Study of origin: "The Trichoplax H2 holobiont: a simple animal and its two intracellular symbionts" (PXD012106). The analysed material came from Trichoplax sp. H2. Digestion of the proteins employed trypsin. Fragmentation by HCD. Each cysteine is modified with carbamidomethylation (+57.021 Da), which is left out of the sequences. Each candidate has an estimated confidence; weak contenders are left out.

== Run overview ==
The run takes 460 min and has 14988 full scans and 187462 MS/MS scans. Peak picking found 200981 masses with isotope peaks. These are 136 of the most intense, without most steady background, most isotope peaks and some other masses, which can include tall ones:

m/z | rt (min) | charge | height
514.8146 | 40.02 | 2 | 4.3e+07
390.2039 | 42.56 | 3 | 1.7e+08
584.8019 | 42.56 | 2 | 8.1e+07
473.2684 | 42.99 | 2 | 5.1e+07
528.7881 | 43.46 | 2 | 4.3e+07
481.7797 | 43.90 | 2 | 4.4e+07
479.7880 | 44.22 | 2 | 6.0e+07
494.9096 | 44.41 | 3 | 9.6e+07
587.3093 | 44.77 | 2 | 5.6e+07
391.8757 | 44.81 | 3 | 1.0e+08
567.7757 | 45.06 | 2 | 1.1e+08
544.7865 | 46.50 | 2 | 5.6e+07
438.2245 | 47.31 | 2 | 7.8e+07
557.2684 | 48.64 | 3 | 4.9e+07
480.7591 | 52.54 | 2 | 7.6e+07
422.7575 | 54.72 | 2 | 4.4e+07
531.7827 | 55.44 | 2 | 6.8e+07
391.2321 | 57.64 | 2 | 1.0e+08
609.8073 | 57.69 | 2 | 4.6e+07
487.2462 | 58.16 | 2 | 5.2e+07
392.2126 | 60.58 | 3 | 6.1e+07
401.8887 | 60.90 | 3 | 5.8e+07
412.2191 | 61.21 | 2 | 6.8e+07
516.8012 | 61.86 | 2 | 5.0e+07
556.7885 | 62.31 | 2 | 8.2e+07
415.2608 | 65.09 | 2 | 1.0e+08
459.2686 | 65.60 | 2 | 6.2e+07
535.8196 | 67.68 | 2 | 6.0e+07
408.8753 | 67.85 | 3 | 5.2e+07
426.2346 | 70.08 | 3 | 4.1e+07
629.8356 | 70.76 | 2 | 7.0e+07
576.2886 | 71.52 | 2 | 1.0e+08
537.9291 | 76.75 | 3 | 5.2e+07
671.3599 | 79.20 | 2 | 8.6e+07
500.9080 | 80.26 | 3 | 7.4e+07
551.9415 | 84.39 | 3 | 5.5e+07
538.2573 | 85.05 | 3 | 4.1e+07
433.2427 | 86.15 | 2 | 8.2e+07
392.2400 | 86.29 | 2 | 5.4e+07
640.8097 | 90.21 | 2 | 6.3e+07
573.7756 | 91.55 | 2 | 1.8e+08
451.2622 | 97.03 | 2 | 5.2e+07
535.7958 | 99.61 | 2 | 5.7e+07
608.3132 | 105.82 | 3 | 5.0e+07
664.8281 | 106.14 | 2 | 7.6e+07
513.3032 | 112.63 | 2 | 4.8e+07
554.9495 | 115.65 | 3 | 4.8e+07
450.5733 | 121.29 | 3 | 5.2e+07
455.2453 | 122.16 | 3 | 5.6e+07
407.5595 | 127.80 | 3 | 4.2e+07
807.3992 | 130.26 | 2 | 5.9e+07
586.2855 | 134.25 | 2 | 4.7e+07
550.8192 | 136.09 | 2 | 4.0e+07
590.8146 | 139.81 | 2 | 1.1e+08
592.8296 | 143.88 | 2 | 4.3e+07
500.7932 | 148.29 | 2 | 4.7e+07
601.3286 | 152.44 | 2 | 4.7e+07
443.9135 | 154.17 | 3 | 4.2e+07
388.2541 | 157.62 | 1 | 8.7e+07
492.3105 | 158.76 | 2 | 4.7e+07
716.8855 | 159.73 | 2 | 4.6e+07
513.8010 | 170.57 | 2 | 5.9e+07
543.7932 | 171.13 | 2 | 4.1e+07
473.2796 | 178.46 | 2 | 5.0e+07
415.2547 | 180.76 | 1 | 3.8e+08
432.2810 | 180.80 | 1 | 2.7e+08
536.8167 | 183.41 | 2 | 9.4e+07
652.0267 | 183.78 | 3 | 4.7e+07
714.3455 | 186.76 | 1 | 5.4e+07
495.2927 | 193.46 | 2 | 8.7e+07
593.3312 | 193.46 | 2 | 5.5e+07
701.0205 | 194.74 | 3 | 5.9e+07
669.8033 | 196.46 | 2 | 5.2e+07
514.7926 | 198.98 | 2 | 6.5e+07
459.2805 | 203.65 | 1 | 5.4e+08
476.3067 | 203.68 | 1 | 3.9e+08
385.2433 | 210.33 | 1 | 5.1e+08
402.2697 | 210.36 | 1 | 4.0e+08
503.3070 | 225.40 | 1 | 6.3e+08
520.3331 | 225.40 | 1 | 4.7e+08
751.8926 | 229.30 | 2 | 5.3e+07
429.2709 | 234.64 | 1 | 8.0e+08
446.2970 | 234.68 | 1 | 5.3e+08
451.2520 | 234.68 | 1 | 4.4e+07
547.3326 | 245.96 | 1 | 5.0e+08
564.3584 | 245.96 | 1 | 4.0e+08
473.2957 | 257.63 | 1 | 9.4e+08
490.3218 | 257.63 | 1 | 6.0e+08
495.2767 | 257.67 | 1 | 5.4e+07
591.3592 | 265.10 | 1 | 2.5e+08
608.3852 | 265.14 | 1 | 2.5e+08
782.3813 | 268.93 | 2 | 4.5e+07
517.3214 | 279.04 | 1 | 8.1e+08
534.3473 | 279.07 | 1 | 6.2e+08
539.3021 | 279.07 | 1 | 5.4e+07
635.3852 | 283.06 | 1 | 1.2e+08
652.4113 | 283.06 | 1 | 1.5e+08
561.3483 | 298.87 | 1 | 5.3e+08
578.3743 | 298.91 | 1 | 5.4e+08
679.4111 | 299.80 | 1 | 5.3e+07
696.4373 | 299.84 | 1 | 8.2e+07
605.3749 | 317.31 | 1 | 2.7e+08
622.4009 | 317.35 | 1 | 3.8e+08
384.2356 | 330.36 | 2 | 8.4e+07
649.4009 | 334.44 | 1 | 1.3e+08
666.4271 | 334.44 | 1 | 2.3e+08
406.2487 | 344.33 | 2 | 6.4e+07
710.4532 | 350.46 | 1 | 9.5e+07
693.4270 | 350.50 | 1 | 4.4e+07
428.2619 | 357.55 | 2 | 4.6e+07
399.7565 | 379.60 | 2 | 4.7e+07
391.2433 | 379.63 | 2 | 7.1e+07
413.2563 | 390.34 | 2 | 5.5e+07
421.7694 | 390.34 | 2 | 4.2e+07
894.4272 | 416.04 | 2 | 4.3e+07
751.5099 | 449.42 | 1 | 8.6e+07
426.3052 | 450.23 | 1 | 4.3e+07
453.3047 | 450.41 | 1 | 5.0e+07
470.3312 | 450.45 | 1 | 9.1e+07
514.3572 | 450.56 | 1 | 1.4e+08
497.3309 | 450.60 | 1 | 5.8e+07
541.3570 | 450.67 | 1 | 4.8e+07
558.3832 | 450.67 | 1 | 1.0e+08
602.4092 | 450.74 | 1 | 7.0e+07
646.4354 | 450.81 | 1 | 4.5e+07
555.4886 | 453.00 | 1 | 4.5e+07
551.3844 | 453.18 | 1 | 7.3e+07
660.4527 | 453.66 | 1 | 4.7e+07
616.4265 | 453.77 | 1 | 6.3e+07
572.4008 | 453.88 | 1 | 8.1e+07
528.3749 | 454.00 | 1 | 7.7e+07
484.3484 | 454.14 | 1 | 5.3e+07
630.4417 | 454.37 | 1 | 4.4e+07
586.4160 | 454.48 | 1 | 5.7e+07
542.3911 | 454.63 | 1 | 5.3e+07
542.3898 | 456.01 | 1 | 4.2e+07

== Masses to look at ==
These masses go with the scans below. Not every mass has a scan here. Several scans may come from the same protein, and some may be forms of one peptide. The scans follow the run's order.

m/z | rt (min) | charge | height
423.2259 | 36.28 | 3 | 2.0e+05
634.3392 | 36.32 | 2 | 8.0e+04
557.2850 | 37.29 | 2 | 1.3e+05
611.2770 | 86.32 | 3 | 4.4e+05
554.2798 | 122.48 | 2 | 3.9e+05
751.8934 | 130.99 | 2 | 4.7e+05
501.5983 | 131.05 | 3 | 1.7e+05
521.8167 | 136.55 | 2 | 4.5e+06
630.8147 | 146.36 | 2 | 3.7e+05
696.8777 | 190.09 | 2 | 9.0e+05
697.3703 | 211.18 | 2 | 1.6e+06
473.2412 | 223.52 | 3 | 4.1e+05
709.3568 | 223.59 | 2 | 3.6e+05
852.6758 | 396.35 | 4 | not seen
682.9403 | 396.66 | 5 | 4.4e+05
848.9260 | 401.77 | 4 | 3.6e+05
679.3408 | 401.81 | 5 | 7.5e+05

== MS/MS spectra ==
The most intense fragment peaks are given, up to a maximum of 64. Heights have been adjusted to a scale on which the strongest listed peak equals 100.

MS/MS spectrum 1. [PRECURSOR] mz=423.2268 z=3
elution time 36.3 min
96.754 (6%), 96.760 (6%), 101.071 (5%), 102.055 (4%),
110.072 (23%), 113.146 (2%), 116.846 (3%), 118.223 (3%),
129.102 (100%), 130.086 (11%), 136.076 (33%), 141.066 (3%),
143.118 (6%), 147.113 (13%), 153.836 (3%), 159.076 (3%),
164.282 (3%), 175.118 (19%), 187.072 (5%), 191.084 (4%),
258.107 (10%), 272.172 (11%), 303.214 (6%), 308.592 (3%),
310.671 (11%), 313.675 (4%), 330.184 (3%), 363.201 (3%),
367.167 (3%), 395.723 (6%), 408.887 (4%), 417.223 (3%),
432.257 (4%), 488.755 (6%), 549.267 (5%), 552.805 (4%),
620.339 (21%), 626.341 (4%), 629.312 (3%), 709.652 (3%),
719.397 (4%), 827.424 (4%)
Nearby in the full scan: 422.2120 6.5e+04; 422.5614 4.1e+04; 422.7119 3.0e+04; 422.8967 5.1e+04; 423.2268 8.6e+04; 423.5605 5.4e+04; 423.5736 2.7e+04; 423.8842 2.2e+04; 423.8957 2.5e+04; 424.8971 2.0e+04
Assignment: YKADAVSTEKR, probability 0.99
Source protein: Nucleoporin Nup133/Nup155-like N-terminal domain-containing protein (TRIADDRAFT_29198, B3S4Y7, Trichoplax adhaerens)
Fragment matches: 102.055 -> imm. E | 136.076 -> imm. Y | 175.118 -> y1 | 258.107 -> internal ADA | 303.214 -> y2 | 310.671 -> y5²⁺ | 363.201 -> b3 | 395.723 -> y7²⁺ | 417.223 -> prec-H2O³⁺ | 432.257 -> y3 | 488.755 -> y9²⁺ | 549.267 -> b5 | 552.805 -> y10²⁺ | 620.339 -> y5 | 719.397 -> y6

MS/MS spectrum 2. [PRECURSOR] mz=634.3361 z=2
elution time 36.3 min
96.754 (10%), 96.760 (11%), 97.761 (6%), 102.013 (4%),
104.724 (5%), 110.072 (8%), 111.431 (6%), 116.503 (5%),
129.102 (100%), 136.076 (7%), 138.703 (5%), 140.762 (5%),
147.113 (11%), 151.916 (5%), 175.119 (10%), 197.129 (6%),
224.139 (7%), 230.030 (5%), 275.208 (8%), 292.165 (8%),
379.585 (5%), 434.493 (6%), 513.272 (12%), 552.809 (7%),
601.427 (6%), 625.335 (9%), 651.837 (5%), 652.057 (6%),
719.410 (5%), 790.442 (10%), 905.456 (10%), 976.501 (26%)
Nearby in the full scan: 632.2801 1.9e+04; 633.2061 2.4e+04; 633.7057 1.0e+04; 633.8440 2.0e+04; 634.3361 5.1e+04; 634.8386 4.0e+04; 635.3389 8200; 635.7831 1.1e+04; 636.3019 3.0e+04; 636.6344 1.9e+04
The same neutral mass as scan 1, in a different charge state and at about the same time. Recurring here: scan 1's y1, y6 and y10²⁺.
Assignment: YKADAVSTEKR, probability 0.99
Source protein: Nucleoporin Nup133/Nup155-like N-terminal domain-containing protein (TRIADDRAFT_29198, B3S4Y7, Trichoplax adhaerens)
Fragment matches: 136.076 -> imm. Y | 175.119 -> y1 | 292.165 -> b2 | 552.809 -> y10²⁺ | 625.335 -> prec-H2O²⁺ | 719.410 -> y6 | 790.442 -> y7 | 905.456 -> y8 | 976.501 -> y9

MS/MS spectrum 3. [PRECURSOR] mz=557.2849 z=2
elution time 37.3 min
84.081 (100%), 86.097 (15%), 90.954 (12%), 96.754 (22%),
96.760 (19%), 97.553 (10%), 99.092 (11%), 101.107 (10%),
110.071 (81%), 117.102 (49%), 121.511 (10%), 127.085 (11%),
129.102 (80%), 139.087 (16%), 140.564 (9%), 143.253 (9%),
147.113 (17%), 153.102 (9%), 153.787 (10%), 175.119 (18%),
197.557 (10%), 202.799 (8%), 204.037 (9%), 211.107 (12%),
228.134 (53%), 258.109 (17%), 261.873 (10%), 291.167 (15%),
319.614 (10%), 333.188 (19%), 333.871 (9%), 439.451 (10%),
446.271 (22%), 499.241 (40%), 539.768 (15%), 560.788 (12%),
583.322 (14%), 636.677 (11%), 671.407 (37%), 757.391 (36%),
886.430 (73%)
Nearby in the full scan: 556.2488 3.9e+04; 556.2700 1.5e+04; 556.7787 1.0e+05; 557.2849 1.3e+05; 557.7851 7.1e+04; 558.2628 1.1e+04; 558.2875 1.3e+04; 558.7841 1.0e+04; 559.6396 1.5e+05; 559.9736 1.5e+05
Assignment: unidentified

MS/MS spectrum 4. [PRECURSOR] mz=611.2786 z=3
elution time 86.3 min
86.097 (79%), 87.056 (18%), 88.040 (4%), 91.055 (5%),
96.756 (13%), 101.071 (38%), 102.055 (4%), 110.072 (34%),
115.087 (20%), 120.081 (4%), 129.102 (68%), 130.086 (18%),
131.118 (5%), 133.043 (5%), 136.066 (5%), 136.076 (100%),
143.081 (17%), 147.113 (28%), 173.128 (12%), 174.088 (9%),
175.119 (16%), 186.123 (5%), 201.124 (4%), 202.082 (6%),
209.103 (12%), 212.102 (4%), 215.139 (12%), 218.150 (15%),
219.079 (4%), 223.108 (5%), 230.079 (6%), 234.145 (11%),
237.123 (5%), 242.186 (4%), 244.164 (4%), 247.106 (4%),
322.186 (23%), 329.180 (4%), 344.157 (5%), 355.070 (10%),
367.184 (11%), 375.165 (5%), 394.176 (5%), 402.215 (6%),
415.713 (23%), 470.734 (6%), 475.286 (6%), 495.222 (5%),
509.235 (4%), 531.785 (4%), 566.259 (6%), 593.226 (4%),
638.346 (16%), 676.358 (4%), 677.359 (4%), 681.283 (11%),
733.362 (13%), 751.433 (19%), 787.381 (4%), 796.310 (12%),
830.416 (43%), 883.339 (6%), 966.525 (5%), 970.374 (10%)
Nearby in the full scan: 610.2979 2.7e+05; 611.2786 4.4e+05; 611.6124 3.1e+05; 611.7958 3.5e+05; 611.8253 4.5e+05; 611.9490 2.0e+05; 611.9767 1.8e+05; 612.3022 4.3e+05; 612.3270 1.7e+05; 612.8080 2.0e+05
Assignment: IKCPSLYSSDDATCSK, probability 0.99
Source protein: Nucleoporin Nup133/Nup155-like N-terminal domain-containing protein (TRIADDRAFT_29198, B3S4Y7, Trichoplax adhaerens)
Fragment matches: 86.097 -> imm. L/I | 88.040 -> imm. D | 129.102 -> y1-H2O | 130.086 -> y1-NH3 | 133.043 -> imm. C(cam) | 136.076 -> imm. Y | 147.113 -> y1 | 234.145 -> y2 | 242.186 -> b2 | 394.176 -> y3 | 402.215 -> b3 | 495.222 -> y4 | 566.259 -> y5 | 681.283 -> y6 | 796.310 -> y7 | 883.339 -> y8 | 970.374 -> y9
Probably co-isolated: AANSQLYSQIK, charge 2, m/z 611.82; its peaks: 143.081 -> b2 | 344.157 -> b4 | 475.286 -> y4 | 638.346 -> y5 | 751.433 -> y6 | 966.525 -> y8

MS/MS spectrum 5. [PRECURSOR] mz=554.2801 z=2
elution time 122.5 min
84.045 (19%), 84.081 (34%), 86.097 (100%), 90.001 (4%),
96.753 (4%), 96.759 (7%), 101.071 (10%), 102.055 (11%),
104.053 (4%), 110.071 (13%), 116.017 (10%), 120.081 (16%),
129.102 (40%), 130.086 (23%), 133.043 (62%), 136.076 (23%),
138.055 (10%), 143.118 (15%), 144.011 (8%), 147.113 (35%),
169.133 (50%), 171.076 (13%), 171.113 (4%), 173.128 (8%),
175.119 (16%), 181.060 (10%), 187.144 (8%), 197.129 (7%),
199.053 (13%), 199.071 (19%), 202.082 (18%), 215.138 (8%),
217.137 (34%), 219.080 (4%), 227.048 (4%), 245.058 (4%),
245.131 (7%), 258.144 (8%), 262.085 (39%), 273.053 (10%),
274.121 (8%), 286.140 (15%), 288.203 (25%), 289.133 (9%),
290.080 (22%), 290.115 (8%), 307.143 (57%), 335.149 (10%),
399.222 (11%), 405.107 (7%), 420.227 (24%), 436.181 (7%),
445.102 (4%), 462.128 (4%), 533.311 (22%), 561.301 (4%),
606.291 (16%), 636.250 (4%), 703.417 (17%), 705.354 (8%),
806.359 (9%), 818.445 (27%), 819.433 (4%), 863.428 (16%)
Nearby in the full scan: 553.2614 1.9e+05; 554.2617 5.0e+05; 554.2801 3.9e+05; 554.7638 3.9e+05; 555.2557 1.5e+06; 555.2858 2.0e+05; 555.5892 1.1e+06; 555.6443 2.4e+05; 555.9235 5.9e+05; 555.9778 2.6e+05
Assignment: LMSAVGLCEK, probability 0.95
Source protein: Pyrroline-5-carboxylate reductase (TRIADDRAFT_27568, B3S202, Trichoplax adhaerens)
Fragment matches: 84.045 -> imm. E-H2O | 84.081 -> imm. K-NH3 | 86.097 -> imm. L/I | 102.055 -> imm. E | 104.053 -> imm. M | 129.102 -> y1-H2O | 130.086 -> y1-NH3 | 133.043 -> imm. C(cam) | 147.113 -> y1 | 217.137 -> a2 | 245.131 -> b2 | 258.144 -> y2-H2O | 290.115 -> internal MSA | 436.181 -> y3 | 606.291 -> y5 | 705.354 -> y6 | 863.428 -> y8
Probably co-isolated: CEDGILLCK, charge 2, m/z 554.26; its peaks: 290.080 -> b2 | 307.143 -> y2 | 405.107 -> b3 | 420.227 -> y3 | 462.128 -> b4 | 533.311 -> y4 | 703.417 -> y6 | 818.445 -> y7

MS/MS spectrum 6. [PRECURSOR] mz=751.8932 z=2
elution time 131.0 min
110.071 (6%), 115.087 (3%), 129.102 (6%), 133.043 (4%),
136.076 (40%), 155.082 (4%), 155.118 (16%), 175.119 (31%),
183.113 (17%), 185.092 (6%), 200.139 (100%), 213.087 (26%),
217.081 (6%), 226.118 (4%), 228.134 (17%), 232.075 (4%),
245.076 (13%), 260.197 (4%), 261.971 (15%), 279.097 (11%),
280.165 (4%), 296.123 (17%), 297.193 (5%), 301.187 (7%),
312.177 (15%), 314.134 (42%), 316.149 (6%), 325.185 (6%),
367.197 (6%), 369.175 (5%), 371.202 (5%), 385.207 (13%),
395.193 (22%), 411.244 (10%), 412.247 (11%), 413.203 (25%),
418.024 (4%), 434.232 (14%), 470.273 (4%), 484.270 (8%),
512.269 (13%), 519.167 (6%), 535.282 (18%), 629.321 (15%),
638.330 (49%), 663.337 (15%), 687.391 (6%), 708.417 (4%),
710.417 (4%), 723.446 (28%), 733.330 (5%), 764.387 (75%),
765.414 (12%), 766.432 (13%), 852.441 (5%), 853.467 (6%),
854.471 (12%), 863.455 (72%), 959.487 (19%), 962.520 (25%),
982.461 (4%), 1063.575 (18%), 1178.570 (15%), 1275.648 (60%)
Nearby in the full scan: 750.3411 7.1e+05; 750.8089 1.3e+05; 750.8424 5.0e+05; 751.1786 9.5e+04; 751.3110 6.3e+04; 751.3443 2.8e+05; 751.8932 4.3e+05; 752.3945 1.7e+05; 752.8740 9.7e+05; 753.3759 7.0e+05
Assignment: NLPDTVVTQTSATR, probability 0.99
Source protein: Uncharacterized protein (TRIADDRAFT_58606, B3S358, Trichoplax adhaerens)
Fragment matches: 175.119 -> y1 | 185.092 -> internal PD-CO | 200.139 -> a2 | 213.087 -> internal PD | 217.081 -> internal DT | 228.134 -> b2 | 296.123 -> internal PDT-H2O | 297.193 -> a3 | 314.134 -> internal PDT | 316.149 -> internal DTV | 325.185 -> b3 | 413.203 -> internal PDTV | 434.232 -> y4 | 512.269 -> internal PDTVV | 535.282 -> y5 | 629.321 -> y12-H2O²⁺ | 638.330 -> y12²⁺ | 663.337 -> y6 | 764.387 -> y7 | 863.455 -> y8 | 962.520 -> y9 | 1063.575 -> y10 | 1275.648 -> y12

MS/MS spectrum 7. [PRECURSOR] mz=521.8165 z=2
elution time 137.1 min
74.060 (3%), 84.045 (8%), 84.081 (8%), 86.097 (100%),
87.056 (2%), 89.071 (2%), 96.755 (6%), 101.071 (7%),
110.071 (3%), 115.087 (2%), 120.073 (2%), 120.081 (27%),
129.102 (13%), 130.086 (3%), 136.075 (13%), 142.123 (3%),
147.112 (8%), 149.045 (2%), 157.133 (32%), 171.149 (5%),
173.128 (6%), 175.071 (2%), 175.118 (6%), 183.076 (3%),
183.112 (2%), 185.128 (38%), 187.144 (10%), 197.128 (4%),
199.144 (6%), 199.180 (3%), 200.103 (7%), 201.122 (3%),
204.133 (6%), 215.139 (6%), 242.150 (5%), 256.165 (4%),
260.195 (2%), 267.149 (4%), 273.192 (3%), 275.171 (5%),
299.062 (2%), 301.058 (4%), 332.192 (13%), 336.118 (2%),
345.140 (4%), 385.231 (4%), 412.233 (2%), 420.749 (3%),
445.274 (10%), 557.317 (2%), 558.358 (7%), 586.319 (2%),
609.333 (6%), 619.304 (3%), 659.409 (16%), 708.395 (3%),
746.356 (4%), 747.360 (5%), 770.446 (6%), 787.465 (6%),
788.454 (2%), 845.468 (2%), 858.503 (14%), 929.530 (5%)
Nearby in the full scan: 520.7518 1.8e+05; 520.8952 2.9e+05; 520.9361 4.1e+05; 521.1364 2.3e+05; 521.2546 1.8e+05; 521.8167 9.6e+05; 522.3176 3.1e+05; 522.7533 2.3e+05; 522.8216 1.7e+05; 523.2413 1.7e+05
Assignment: LAAQTLLGAGK, probability 0.99
Source protein: Pyrroline-5-carboxylate reductase (TRIADDRAFT_27568, B3S202, Trichoplax adhaerens)
Fragment matches: 74.060 -> imm. T | 84.045 -> imm. Q-NH3 | 84.081 -> imm. K-NH3 | 86.097 -> imm. L/I | 101.071 -> imm. Q | 129.102 -> y1-H2O | 130.086 -> y1-NH3 | 147.112 -> y1 | 157.133 -> a2 | 185.128 -> b2 | 187.144 -> internal TL-CO | 197.128 -> internal TL-H2O | 200.103 -> internal AQ | 204.133 -> y2 | 215.139 -> internal TL | 242.150 -> internal LGA | 256.165 -> b3 | 275.171 -> y3 | 332.192 -> y4 | 385.231 -> y8-H2O²⁺ | 420.749 -> y9-H2O²⁺ | 445.274 -> y5 | 558.358 -> y6 | 659.409 -> y7 | 787.465 -> y8 | 858.503 -> y9 | 929.530 -> y10

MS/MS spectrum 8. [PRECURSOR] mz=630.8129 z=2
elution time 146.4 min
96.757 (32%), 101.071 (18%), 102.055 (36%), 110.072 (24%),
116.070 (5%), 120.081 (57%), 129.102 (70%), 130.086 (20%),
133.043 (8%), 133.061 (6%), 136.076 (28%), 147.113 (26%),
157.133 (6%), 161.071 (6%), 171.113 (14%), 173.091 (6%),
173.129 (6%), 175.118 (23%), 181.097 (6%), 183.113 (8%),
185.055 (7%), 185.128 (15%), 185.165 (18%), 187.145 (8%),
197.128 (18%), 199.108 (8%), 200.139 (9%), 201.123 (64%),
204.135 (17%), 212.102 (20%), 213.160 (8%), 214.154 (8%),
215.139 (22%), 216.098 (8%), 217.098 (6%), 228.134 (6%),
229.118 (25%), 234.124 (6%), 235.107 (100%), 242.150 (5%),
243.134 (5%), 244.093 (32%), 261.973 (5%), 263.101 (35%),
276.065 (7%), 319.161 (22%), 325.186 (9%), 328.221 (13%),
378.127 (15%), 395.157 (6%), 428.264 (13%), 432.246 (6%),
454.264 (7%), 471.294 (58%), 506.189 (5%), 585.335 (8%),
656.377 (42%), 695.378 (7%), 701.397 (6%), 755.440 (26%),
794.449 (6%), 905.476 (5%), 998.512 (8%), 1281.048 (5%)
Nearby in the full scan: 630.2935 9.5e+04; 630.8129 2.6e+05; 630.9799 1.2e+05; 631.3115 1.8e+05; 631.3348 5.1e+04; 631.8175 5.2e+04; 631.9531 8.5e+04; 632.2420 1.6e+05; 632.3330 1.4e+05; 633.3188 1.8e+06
Assignment: DFDQVANPNLK, probability 0.99
Source protein: Nucleoporin Nup133/Nup155-like N-terminal domain-containing protein (TRIADDRAFT_29198, B3S4Y7, Trichoplax adhaerens)
Fragment matches: 101.071 -> imm. Q | 120.081 -> imm. F | 129.102 -> y1-H2O | 130.086 -> y1-NH3 | 147.113 -> y1 | 235.107 -> a2 | 263.101 -> b2 | 325.186 -> internal PNL | 378.127 -> b3 | 454.264 -> y4-NH3 | 471.294 -> y4 | 506.189 -> b4 | 585.335 -> y5 | 656.377 -> y6 | 755.440 -> y7 | 998.512 -> y9

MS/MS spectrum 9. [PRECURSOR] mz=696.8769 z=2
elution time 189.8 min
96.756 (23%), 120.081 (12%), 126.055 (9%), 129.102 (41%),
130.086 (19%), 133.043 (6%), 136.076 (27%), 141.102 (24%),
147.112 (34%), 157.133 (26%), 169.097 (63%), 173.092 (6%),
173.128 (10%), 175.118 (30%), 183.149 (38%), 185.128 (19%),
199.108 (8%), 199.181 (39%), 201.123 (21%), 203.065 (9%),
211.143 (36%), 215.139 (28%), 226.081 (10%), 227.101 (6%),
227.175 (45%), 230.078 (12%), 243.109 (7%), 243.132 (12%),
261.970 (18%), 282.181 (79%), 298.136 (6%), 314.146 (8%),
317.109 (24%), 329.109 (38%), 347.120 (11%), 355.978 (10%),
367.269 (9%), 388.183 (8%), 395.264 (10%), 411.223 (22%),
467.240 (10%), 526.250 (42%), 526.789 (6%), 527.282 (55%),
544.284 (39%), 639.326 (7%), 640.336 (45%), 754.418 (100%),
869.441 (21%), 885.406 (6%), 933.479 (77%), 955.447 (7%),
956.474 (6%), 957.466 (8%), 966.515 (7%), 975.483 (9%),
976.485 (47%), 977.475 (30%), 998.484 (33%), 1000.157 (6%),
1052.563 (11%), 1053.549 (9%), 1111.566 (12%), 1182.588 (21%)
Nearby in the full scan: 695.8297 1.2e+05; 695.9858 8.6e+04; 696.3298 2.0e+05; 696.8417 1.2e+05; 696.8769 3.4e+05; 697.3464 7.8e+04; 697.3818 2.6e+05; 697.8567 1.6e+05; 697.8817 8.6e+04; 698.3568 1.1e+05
Assignment: IPAIEDPLPNGTR, probability 0.99
Source protein: Pyrroline-5-carboxylate reductase (TRIADDRAFT_27568, B3S202, Trichoplax adhaerens)
Fragment matches: 175.118 -> y1 | 183.149 -> a2 | 211.143 -> b2 | 282.181 -> b3 | 367.269 -> a4 | 395.264 -> b4 | 411.223 -> internal PAIE | 526.250 -> internal PAIED | 544.284 -> y5 | 639.326 -> b6 | 640.336 -> y12²⁺ | 754.418 -> y7 | 869.441 -> y8 | 998.484 -> y9 | 1111.566 -> y10 | 1182.588 -> y11

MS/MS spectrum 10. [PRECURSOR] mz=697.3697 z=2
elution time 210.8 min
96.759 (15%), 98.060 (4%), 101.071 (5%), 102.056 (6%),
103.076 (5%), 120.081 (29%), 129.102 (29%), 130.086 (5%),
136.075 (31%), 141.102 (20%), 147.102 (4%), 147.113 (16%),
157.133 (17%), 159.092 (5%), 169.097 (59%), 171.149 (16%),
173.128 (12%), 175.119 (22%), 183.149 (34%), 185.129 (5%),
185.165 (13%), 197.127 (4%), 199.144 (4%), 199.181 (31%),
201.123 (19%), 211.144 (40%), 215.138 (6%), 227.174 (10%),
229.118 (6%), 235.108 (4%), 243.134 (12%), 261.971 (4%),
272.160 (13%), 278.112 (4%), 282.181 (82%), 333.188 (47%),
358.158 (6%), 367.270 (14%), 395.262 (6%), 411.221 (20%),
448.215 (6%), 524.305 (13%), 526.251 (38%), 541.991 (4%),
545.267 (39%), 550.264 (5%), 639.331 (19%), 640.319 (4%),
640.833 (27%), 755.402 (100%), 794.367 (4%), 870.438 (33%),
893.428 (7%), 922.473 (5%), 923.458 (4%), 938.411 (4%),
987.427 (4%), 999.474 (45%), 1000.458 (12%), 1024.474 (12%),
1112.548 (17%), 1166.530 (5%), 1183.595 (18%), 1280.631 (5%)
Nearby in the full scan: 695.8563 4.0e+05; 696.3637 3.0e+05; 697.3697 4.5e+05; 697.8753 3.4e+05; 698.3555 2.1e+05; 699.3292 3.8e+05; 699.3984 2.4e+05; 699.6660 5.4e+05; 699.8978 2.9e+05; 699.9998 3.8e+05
Against scan 9, this peptide measures about 0.99 Da heavier. The peaks in common include that scan's b2, b3, b4, b6 and y1. Moved by the same mass: that scan's y5 to 545.267, y7 to 755.402, y8 to 870.438, y9 to 999.474, y10 to 1112.548.
Assignment: IPAIEDPLPN[Deamidated]GTR, probability 0.99
Source protein: Pyrroline-5-carboxylate reductase (TRIADDRAFT_27568, B3S202, Trichoplax adhaerens)
Fragment matches: 102.056 -> imm. E | 141.102 -> internal PA-CO | 157.133 -> internal AI-CO | 169.097 -> internal PA | 175.119 -> y1 | 183.149 -> a2 | 185.129 -> internal AI | 211.144 -> b2 | 215.138 -> internal IE-CO | 243.134 -> internal IE | 282.181 -> b3 | 333.188 -> y3 | 358.158 -> internal IED | 367.270 -> a4 | 395.262 -> b4 | 411.221 -> internal PAIE | 448.215 -> y4 | 524.305 -> b5 | 526.251 -> internal PAIED | 545.267 -> y5 | 639.331 -> b6 | 640.833 -> y12²⁺ | 755.402 -> y7 | 870.438 -> y8 | 999.474 -> y9 | 1112.548 -> y10 | 1183.595 -> y11

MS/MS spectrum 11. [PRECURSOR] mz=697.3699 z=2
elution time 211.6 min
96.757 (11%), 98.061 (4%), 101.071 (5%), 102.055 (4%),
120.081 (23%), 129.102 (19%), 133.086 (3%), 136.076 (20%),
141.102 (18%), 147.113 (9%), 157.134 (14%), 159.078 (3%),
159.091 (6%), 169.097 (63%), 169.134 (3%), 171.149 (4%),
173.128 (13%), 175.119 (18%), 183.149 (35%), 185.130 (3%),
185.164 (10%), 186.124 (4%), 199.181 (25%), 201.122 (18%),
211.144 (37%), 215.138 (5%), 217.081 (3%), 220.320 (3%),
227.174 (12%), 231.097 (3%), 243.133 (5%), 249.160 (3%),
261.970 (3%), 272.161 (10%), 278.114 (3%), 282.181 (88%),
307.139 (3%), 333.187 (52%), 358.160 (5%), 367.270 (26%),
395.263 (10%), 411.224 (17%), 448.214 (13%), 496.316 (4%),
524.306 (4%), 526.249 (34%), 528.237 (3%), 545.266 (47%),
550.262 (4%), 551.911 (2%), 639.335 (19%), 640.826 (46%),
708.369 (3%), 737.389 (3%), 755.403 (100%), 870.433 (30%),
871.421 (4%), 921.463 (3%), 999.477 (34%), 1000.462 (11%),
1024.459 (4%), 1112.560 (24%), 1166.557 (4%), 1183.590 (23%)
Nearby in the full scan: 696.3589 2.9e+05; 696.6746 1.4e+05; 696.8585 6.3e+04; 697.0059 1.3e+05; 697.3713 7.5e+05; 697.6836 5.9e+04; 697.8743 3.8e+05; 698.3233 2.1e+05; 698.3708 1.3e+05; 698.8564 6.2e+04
The same precursor as scan 10. Recurring here: that scan's y4, y5, y7, y8, y9, y10, y11 and y12²⁺.
Assignment: IPAIEDPLPN[Deamidated]GTR, probability 0.99
Source protein: Pyrroline-5-carboxylate reductase (TRIADDRAFT_27568, B3S202, Trichoplax adhaerens)
Fragment matches: 102.055 -> imm. E | 141.102 -> internal PA-CO | 157.134 -> internal AI-CO | 159.078 -> internal GT | 169.097 -> internal PA | 175.119 -> y1 | 183.149 -> a2 | 185.130 -> internal AI | 211.144 -> b2 | 215.138 -> internal IE-CO | 243.133 -> internal IE | 282.181 -> b3 | 333.187 -> y3 | 358.160 -> internal IED | 367.270 -> a4 | 395.263 -> b4 | 411.224 -> internal PAIE | 448.214 -> y4 | 524.306 -> b5 | 526.249 -> internal PAIED | 528.237 -> y5-NH3 | 545.266 -> y5 | 639.335 -> b6 | 640.826 -> y12²⁺ | 737.389 -> y7-H2O | 755.403 -> y7 | 870.433 -> y8 | 999.477 -> y9 | 1112.560 -> y10 | 1166.557 -> y11-NH3 | 1183.590 -> y11

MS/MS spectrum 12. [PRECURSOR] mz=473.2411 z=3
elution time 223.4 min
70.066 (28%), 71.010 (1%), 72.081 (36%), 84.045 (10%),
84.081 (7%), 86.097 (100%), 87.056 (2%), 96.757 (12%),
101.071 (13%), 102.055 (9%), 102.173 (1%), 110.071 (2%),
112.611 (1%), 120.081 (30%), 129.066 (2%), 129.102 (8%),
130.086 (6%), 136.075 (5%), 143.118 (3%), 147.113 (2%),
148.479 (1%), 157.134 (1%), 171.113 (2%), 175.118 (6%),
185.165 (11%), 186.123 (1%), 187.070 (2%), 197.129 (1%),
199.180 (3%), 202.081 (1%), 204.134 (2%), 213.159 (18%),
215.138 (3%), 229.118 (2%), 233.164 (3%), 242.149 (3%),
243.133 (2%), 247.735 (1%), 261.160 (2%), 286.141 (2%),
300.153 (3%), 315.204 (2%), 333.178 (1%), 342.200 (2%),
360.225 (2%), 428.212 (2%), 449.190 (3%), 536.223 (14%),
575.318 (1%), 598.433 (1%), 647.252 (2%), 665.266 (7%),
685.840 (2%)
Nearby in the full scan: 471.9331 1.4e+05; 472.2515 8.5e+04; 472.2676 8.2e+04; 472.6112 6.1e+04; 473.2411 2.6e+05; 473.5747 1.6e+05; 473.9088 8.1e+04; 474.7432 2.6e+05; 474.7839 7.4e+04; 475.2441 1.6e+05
Assignment: GALIDAVLESCNR, probability 0.98
Source protein: Pyrroline-5-carboxylate reductase (TRIADDRAFT_27568, B3S202, Trichoplax adhaerens)
Fragment matches: 72.081 -> imm. V | 84.045 -> imm. E-H2O | 86.097 -> imm. L/I | 87.056 -> imm. N | 101.071 -> a2 | 102.055 -> imm. E | 129.066 -> b2 | 143.118 -> internal AV-CO | 171.113 -> internal AV | 175.118 -> y1 | 185.165 -> internal VL-CO | 187.070 -> internal DA | 213.159 -> internal VL | 215.138 -> internal LE-CO | 229.118 -> internal ID | 242.149 -> b3 | 243.133 -> internal LE | 286.141 -> internal DAV | 300.153 -> internal IDA | 342.200 -> internal LID | 449.190 -> y3 | 536.223 -> y4 | 647.252 -> y5-H2O | 665.266 -> y5

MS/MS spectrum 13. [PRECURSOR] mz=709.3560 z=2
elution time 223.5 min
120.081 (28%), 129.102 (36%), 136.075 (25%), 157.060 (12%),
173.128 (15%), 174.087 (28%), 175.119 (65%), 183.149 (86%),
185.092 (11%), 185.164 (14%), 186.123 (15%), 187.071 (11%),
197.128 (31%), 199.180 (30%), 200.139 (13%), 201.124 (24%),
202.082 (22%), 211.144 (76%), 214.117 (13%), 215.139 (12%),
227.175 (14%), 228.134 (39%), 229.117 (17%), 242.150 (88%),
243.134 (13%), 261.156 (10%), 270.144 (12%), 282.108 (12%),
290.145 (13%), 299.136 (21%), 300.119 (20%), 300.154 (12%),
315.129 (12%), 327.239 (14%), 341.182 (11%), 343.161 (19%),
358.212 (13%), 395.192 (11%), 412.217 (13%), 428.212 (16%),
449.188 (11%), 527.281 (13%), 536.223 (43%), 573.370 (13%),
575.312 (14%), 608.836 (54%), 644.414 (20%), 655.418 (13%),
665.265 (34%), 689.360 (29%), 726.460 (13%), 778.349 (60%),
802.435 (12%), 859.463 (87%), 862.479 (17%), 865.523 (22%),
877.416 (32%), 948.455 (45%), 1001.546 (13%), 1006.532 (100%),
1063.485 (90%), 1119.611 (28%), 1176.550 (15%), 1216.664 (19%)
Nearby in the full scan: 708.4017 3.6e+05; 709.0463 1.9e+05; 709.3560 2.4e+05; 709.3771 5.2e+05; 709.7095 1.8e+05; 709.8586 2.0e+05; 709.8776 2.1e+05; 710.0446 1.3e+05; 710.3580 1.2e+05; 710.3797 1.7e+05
Same neutral mass as scan 12, in a different charge state and at about the same time. Shared peaks include that scan's b3, y1, y3, y4 and y5.
Assignment: GALIDAVLESCNR, probability 0.99
Source protein: Pyrroline-5-carboxylate reductase (TRIADDRAFT_27568, B3S202, Trichoplax adhaerens)
Fragment matches: 175.119 -> y1 | 242.150 -> b3 | 300.154 -> internal IDA | 449.188 -> y3 | 536.223 -> y4 | 665.265 -> y5 | 778.349 -> y6 | 877.416 -> y7 | 948.455 -> y8 | 1063.485 -> y9
Probably co-isolated: NSPLFGINTAIDR, charge 2, m/z 709.38; its peaks: 202.082 -> b2 | 290.145 -> y2 | 299.136 -> b3 | 412.217 -> b4 | 575.312 -> y5 | 689.360 -> y6 | 802.435 -> y7 | 859.463 -> y8 | 1006.532 -> y9 | 1119.611 -> y10 | 1216.664 -> y11

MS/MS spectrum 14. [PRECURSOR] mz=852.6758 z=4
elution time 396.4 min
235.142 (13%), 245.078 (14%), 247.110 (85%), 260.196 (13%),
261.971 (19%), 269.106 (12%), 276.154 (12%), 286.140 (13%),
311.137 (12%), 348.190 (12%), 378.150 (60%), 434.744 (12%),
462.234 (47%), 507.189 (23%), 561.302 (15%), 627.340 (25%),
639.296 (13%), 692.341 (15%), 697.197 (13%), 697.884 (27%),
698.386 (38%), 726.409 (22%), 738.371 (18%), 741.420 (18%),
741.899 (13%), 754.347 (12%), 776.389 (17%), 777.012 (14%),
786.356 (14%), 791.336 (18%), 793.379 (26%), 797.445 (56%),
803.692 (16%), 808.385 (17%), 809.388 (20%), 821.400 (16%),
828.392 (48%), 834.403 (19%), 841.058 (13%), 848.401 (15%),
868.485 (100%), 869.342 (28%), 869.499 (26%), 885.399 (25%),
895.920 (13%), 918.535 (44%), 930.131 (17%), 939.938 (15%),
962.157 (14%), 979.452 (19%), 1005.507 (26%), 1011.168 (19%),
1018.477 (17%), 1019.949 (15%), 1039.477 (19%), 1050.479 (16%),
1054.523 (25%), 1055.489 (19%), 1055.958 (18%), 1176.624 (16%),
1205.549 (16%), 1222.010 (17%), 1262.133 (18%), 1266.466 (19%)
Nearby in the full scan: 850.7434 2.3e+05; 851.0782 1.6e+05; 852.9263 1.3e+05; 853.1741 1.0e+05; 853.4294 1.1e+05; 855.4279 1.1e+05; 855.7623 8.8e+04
Assignment: M[Oxidation]VMEIGAHPAELKDEVCSPGGTTIAAVHTLEK, probability 0.85; else MVM[Oxidation]EIGAHPAELKDEVCSPGGTTIAAVHTLEK, probability 0.05
These differ only in where the modification sits.
Source protein: Pyrroline-5-carboxylate reductase (TRIADDRAFT_27568, B3S202, Trichoplax adhaerens)
Fragment matches (first sequence): 247.110 -> b2 | 276.154 -> y2 | 378.150 -> b3 | 434.744 -> y8²⁺ | 507.189 -> b4 | 627.340 -> y5 | 639.296 -> b12-H2O²⁺ | 697.884 -> y14²⁺ | 698.386 -> y14²⁺ isotope | 726.409 -> y6 | 797.445 -> y7 | 821.400 -> y16²⁺ | 848.401 -> prec-NH3⁴⁺ | 868.485 -> y8 | 885.399 -> b8 | 930.131 -> y27³⁺ | 1054.523 -> y30³⁺ | 1205.549 -> b23-NH3²⁺ | 1262.133 -> y24²⁺

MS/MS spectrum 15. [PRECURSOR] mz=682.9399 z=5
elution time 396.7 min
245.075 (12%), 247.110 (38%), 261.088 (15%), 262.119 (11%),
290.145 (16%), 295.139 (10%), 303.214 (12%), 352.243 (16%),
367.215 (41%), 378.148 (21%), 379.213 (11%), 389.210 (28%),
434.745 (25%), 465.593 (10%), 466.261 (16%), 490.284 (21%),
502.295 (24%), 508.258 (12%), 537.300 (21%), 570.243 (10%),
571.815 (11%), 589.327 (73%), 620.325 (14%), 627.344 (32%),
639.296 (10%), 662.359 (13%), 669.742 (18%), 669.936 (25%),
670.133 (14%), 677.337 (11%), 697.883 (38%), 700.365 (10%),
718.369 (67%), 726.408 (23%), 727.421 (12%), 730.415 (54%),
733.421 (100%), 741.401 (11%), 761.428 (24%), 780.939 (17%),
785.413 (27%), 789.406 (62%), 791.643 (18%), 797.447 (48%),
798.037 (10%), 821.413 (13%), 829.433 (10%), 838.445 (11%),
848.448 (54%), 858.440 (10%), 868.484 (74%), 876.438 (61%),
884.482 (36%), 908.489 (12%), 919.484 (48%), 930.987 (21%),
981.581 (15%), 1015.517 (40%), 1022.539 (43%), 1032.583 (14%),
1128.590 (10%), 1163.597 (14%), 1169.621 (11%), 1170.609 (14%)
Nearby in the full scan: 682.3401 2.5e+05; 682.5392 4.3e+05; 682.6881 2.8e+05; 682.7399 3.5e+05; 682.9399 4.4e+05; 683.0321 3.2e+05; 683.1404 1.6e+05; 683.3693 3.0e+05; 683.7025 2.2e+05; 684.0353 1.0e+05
Assignment: M[Oxidation]VMEIGAHPAELKDEVCSPGGTTIAAVHTLEK as its M+3 isotope, probability 0.75; else MVM[Oxidation]EIGAHPAELKDEVCSPGGTTIAAVHTLEK as its M+3 isotope, probability 0.15
These differ only in where the modification sits.
Source protein: Pyrroline-5-carboxylate reductase (TRIADDRAFT_27568, B3S202, Trichoplax adhaerens)
Fragment matches (first sequence): 247.110 -> b2 | 378.148 -> b3 | 434.745 -> y8²⁺ | 465.593 -> y14³⁺ | 490.284 -> y4 | 627.344 -> y5 | 639.296 -> b12-H2O²⁺ | 697.883 -> y14²⁺ | 726.408 -> y6 | 741.401 -> y15²⁺ | 797.447 -> y7 | 821.413 -> y16²⁺ | 868.484 -> y8

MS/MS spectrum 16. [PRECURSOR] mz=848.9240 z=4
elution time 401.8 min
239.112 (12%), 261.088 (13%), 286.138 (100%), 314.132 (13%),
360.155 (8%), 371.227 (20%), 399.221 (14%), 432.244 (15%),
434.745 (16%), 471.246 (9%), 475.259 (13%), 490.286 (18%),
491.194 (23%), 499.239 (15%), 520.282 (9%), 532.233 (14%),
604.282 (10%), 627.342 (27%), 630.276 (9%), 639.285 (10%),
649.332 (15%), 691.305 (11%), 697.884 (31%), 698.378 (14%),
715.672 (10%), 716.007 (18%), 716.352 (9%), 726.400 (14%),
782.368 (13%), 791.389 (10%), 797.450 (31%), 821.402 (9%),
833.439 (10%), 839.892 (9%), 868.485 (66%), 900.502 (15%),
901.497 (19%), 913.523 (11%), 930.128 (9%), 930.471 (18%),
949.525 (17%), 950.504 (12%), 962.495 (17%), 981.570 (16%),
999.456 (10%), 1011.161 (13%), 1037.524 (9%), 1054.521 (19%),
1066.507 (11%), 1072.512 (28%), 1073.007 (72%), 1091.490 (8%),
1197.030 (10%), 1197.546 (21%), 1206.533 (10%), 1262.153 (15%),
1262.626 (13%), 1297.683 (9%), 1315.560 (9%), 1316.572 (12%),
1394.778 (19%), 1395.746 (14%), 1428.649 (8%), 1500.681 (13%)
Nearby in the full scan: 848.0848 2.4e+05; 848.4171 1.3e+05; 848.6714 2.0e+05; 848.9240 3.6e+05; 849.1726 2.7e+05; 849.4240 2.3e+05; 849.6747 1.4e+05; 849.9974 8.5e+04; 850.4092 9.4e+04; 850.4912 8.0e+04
Assignment: MVMEIGAHPAELKDEVCSPGGTTIAAVHTLEK as its M+1 isotope, probability 0.90
Source protein: Pyrroline-5-carboxylate reductase (TRIADDRAFT_27568, B3S202, Trichoplax adhaerens)
Fragment matches: 360.155 -> internal VME | 371.227 -> y3-H2O | 434.745 -> y8²⁺ | 490.286 -> y4 | 491.194 -> b4 | 604.282 -> b5 | 627.342 -> y5 | 697.884 -> y14²⁺ | 726.400 -> y6 | 797.450 -> y7 | 821.402 -> y16²⁺ | 868.485 -> y8 | 930.128 -> y27³⁺ | 981.570 -> y9 | 999.456 -> b18²⁺ | 1054.521 -> y30³⁺ | 1197.030 -> b23-H2O²⁺ | 1197.546 -> b23-NH3²⁺ | 1262.153 -> y24²⁺ | 1394.778 -> y14

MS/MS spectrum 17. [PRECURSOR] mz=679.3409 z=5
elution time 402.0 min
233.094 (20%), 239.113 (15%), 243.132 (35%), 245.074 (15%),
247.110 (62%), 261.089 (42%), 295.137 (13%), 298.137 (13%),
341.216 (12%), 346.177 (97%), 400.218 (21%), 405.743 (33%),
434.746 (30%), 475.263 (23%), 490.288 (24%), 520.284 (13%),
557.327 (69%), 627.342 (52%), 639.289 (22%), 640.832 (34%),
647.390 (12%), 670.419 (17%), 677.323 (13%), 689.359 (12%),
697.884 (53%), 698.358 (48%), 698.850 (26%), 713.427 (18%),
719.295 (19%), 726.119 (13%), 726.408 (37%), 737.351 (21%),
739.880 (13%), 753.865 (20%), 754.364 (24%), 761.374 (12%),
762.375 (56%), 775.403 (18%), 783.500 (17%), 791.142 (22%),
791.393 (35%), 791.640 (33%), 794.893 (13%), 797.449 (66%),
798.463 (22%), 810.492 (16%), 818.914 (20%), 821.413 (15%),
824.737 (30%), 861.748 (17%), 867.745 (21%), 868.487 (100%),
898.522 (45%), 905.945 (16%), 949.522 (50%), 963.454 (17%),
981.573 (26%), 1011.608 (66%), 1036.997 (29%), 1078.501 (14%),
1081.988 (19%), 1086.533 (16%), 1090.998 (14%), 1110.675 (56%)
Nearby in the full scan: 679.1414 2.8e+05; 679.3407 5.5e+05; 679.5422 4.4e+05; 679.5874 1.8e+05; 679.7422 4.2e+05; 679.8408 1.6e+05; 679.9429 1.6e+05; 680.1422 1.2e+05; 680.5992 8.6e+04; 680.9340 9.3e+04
Assignment: MVMEIGAHPAELKDEVCSPGGTTIAAVHTLEK as its M+1 isotope, probability 0.90
Source protein: Pyrroline-5-carboxylate reductase (TRIADDRAFT_27568, B3S202, Trichoplax adhaerens)
Fragment matches: 298.137 -> internal PAE | 434.746 -> y8²⁺ | 490.288 -> y4 | 627.342 -> y5 | 697.884 -> y14²⁺ | 726.408 -> y6 | 797.449 -> y7 | 821.413 -> y16²⁺ | 868.487 -> y8 | 981.573 -> y9

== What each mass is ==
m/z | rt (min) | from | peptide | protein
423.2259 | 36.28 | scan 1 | YKADAVSTEKR | Nucleoporin Nup133/Nup155-like N-terminal domain-containing protein (B3S4Y7)
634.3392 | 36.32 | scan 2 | YKADAVSTEKR | Nucleoporin Nup133/Nup155-like N-terminal domain-containing protein (B3S4Y7)
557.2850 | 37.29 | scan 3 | not assigned | -
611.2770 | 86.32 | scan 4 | IKCPSLYSSDDATCSK | Nucleoporin Nup133/Nup155-like N-terminal domain-containing protein (B3S4Y7)
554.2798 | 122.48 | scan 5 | LMSAVGLCEK | Pyrroline-5-carboxylate reductase (B3S202)
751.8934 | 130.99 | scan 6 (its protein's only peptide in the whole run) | NLPDTVVTQTSATR | Uncharacterized protein (B3S358) (rests on one peptide)
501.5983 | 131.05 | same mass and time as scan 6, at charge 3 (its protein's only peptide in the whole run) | NLPDTVVTQTSATR | Uncharacterized protein (B3S358) (rests on one peptide)
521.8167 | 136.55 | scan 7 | LAAQTLLGAGK | Pyrroline-5-carboxylate reductase (B3S202)
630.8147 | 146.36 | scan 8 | DFDQVANPNLK | Nucleoporin Nup133/Nup155-like N-terminal domain-containing protein (B3S4Y7)
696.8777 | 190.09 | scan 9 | IPAIEDPLPNGTR | Pyrroline-5-carboxylate reductase (B3S202)
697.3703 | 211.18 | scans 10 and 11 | IPAIEDPLPN[Deamidated]GTR | Pyrroline-5-carboxylate reductase (B3S202)
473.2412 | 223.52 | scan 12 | GALIDAVLESCNR | Pyrroline-5-carboxylate reductase (B3S202)
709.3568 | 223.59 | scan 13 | GALIDAVLESCNR | Pyrroline-5-carboxylate reductase (B3S202)
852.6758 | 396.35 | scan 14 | M[Oxidation]VMEIGAHPAELKDEVCSPGGTTIAAVHTLEK (site uncertain) | Pyrroline-5-carboxylate reductase (B3S202)
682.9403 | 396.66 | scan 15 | M[Oxidation]VMEIGAHPAELKDEVCSPGGTTIAAVHTLEK as its M+3 isotope (site uncertain) | Pyrroline-5-carboxylate reductase (B3S202)
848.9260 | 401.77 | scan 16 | MVMEIGAHPAELKDEVCSPGGTTIAAVHTLEK as its M+1 isotope | Pyrroline-5-carboxylate reductase (B3S202)
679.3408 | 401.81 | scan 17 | MVMEIGAHPAELKDEVCSPGGTTIAAVHTLEK as its M+1 isotope | Pyrroline-5-carboxylate reductase (B3S202)

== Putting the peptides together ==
- Scans 1, 2, 4 and 8: 3 peptides of Nucleoporin Nup133/Nup155-like N-terminal domain-containing protein (TRIADDRAFT_29198, B3S4Y7, Trichoplax adhaerens). These scans cover residues 455-465, 739-749 and 834-849 of its 1366 residues.
- Scans 5, 7, 9, 10, 11, 12, 13, 14, 15, 16 and 17: 5 peptides of Pyrroline-5-carboxylate reductase (TRIADDRAFT_27568, B3S202, Trichoplax adhaerens). These scans cover residues 101-113, 149-158, 202-244 and 249-261 of its 267 residues.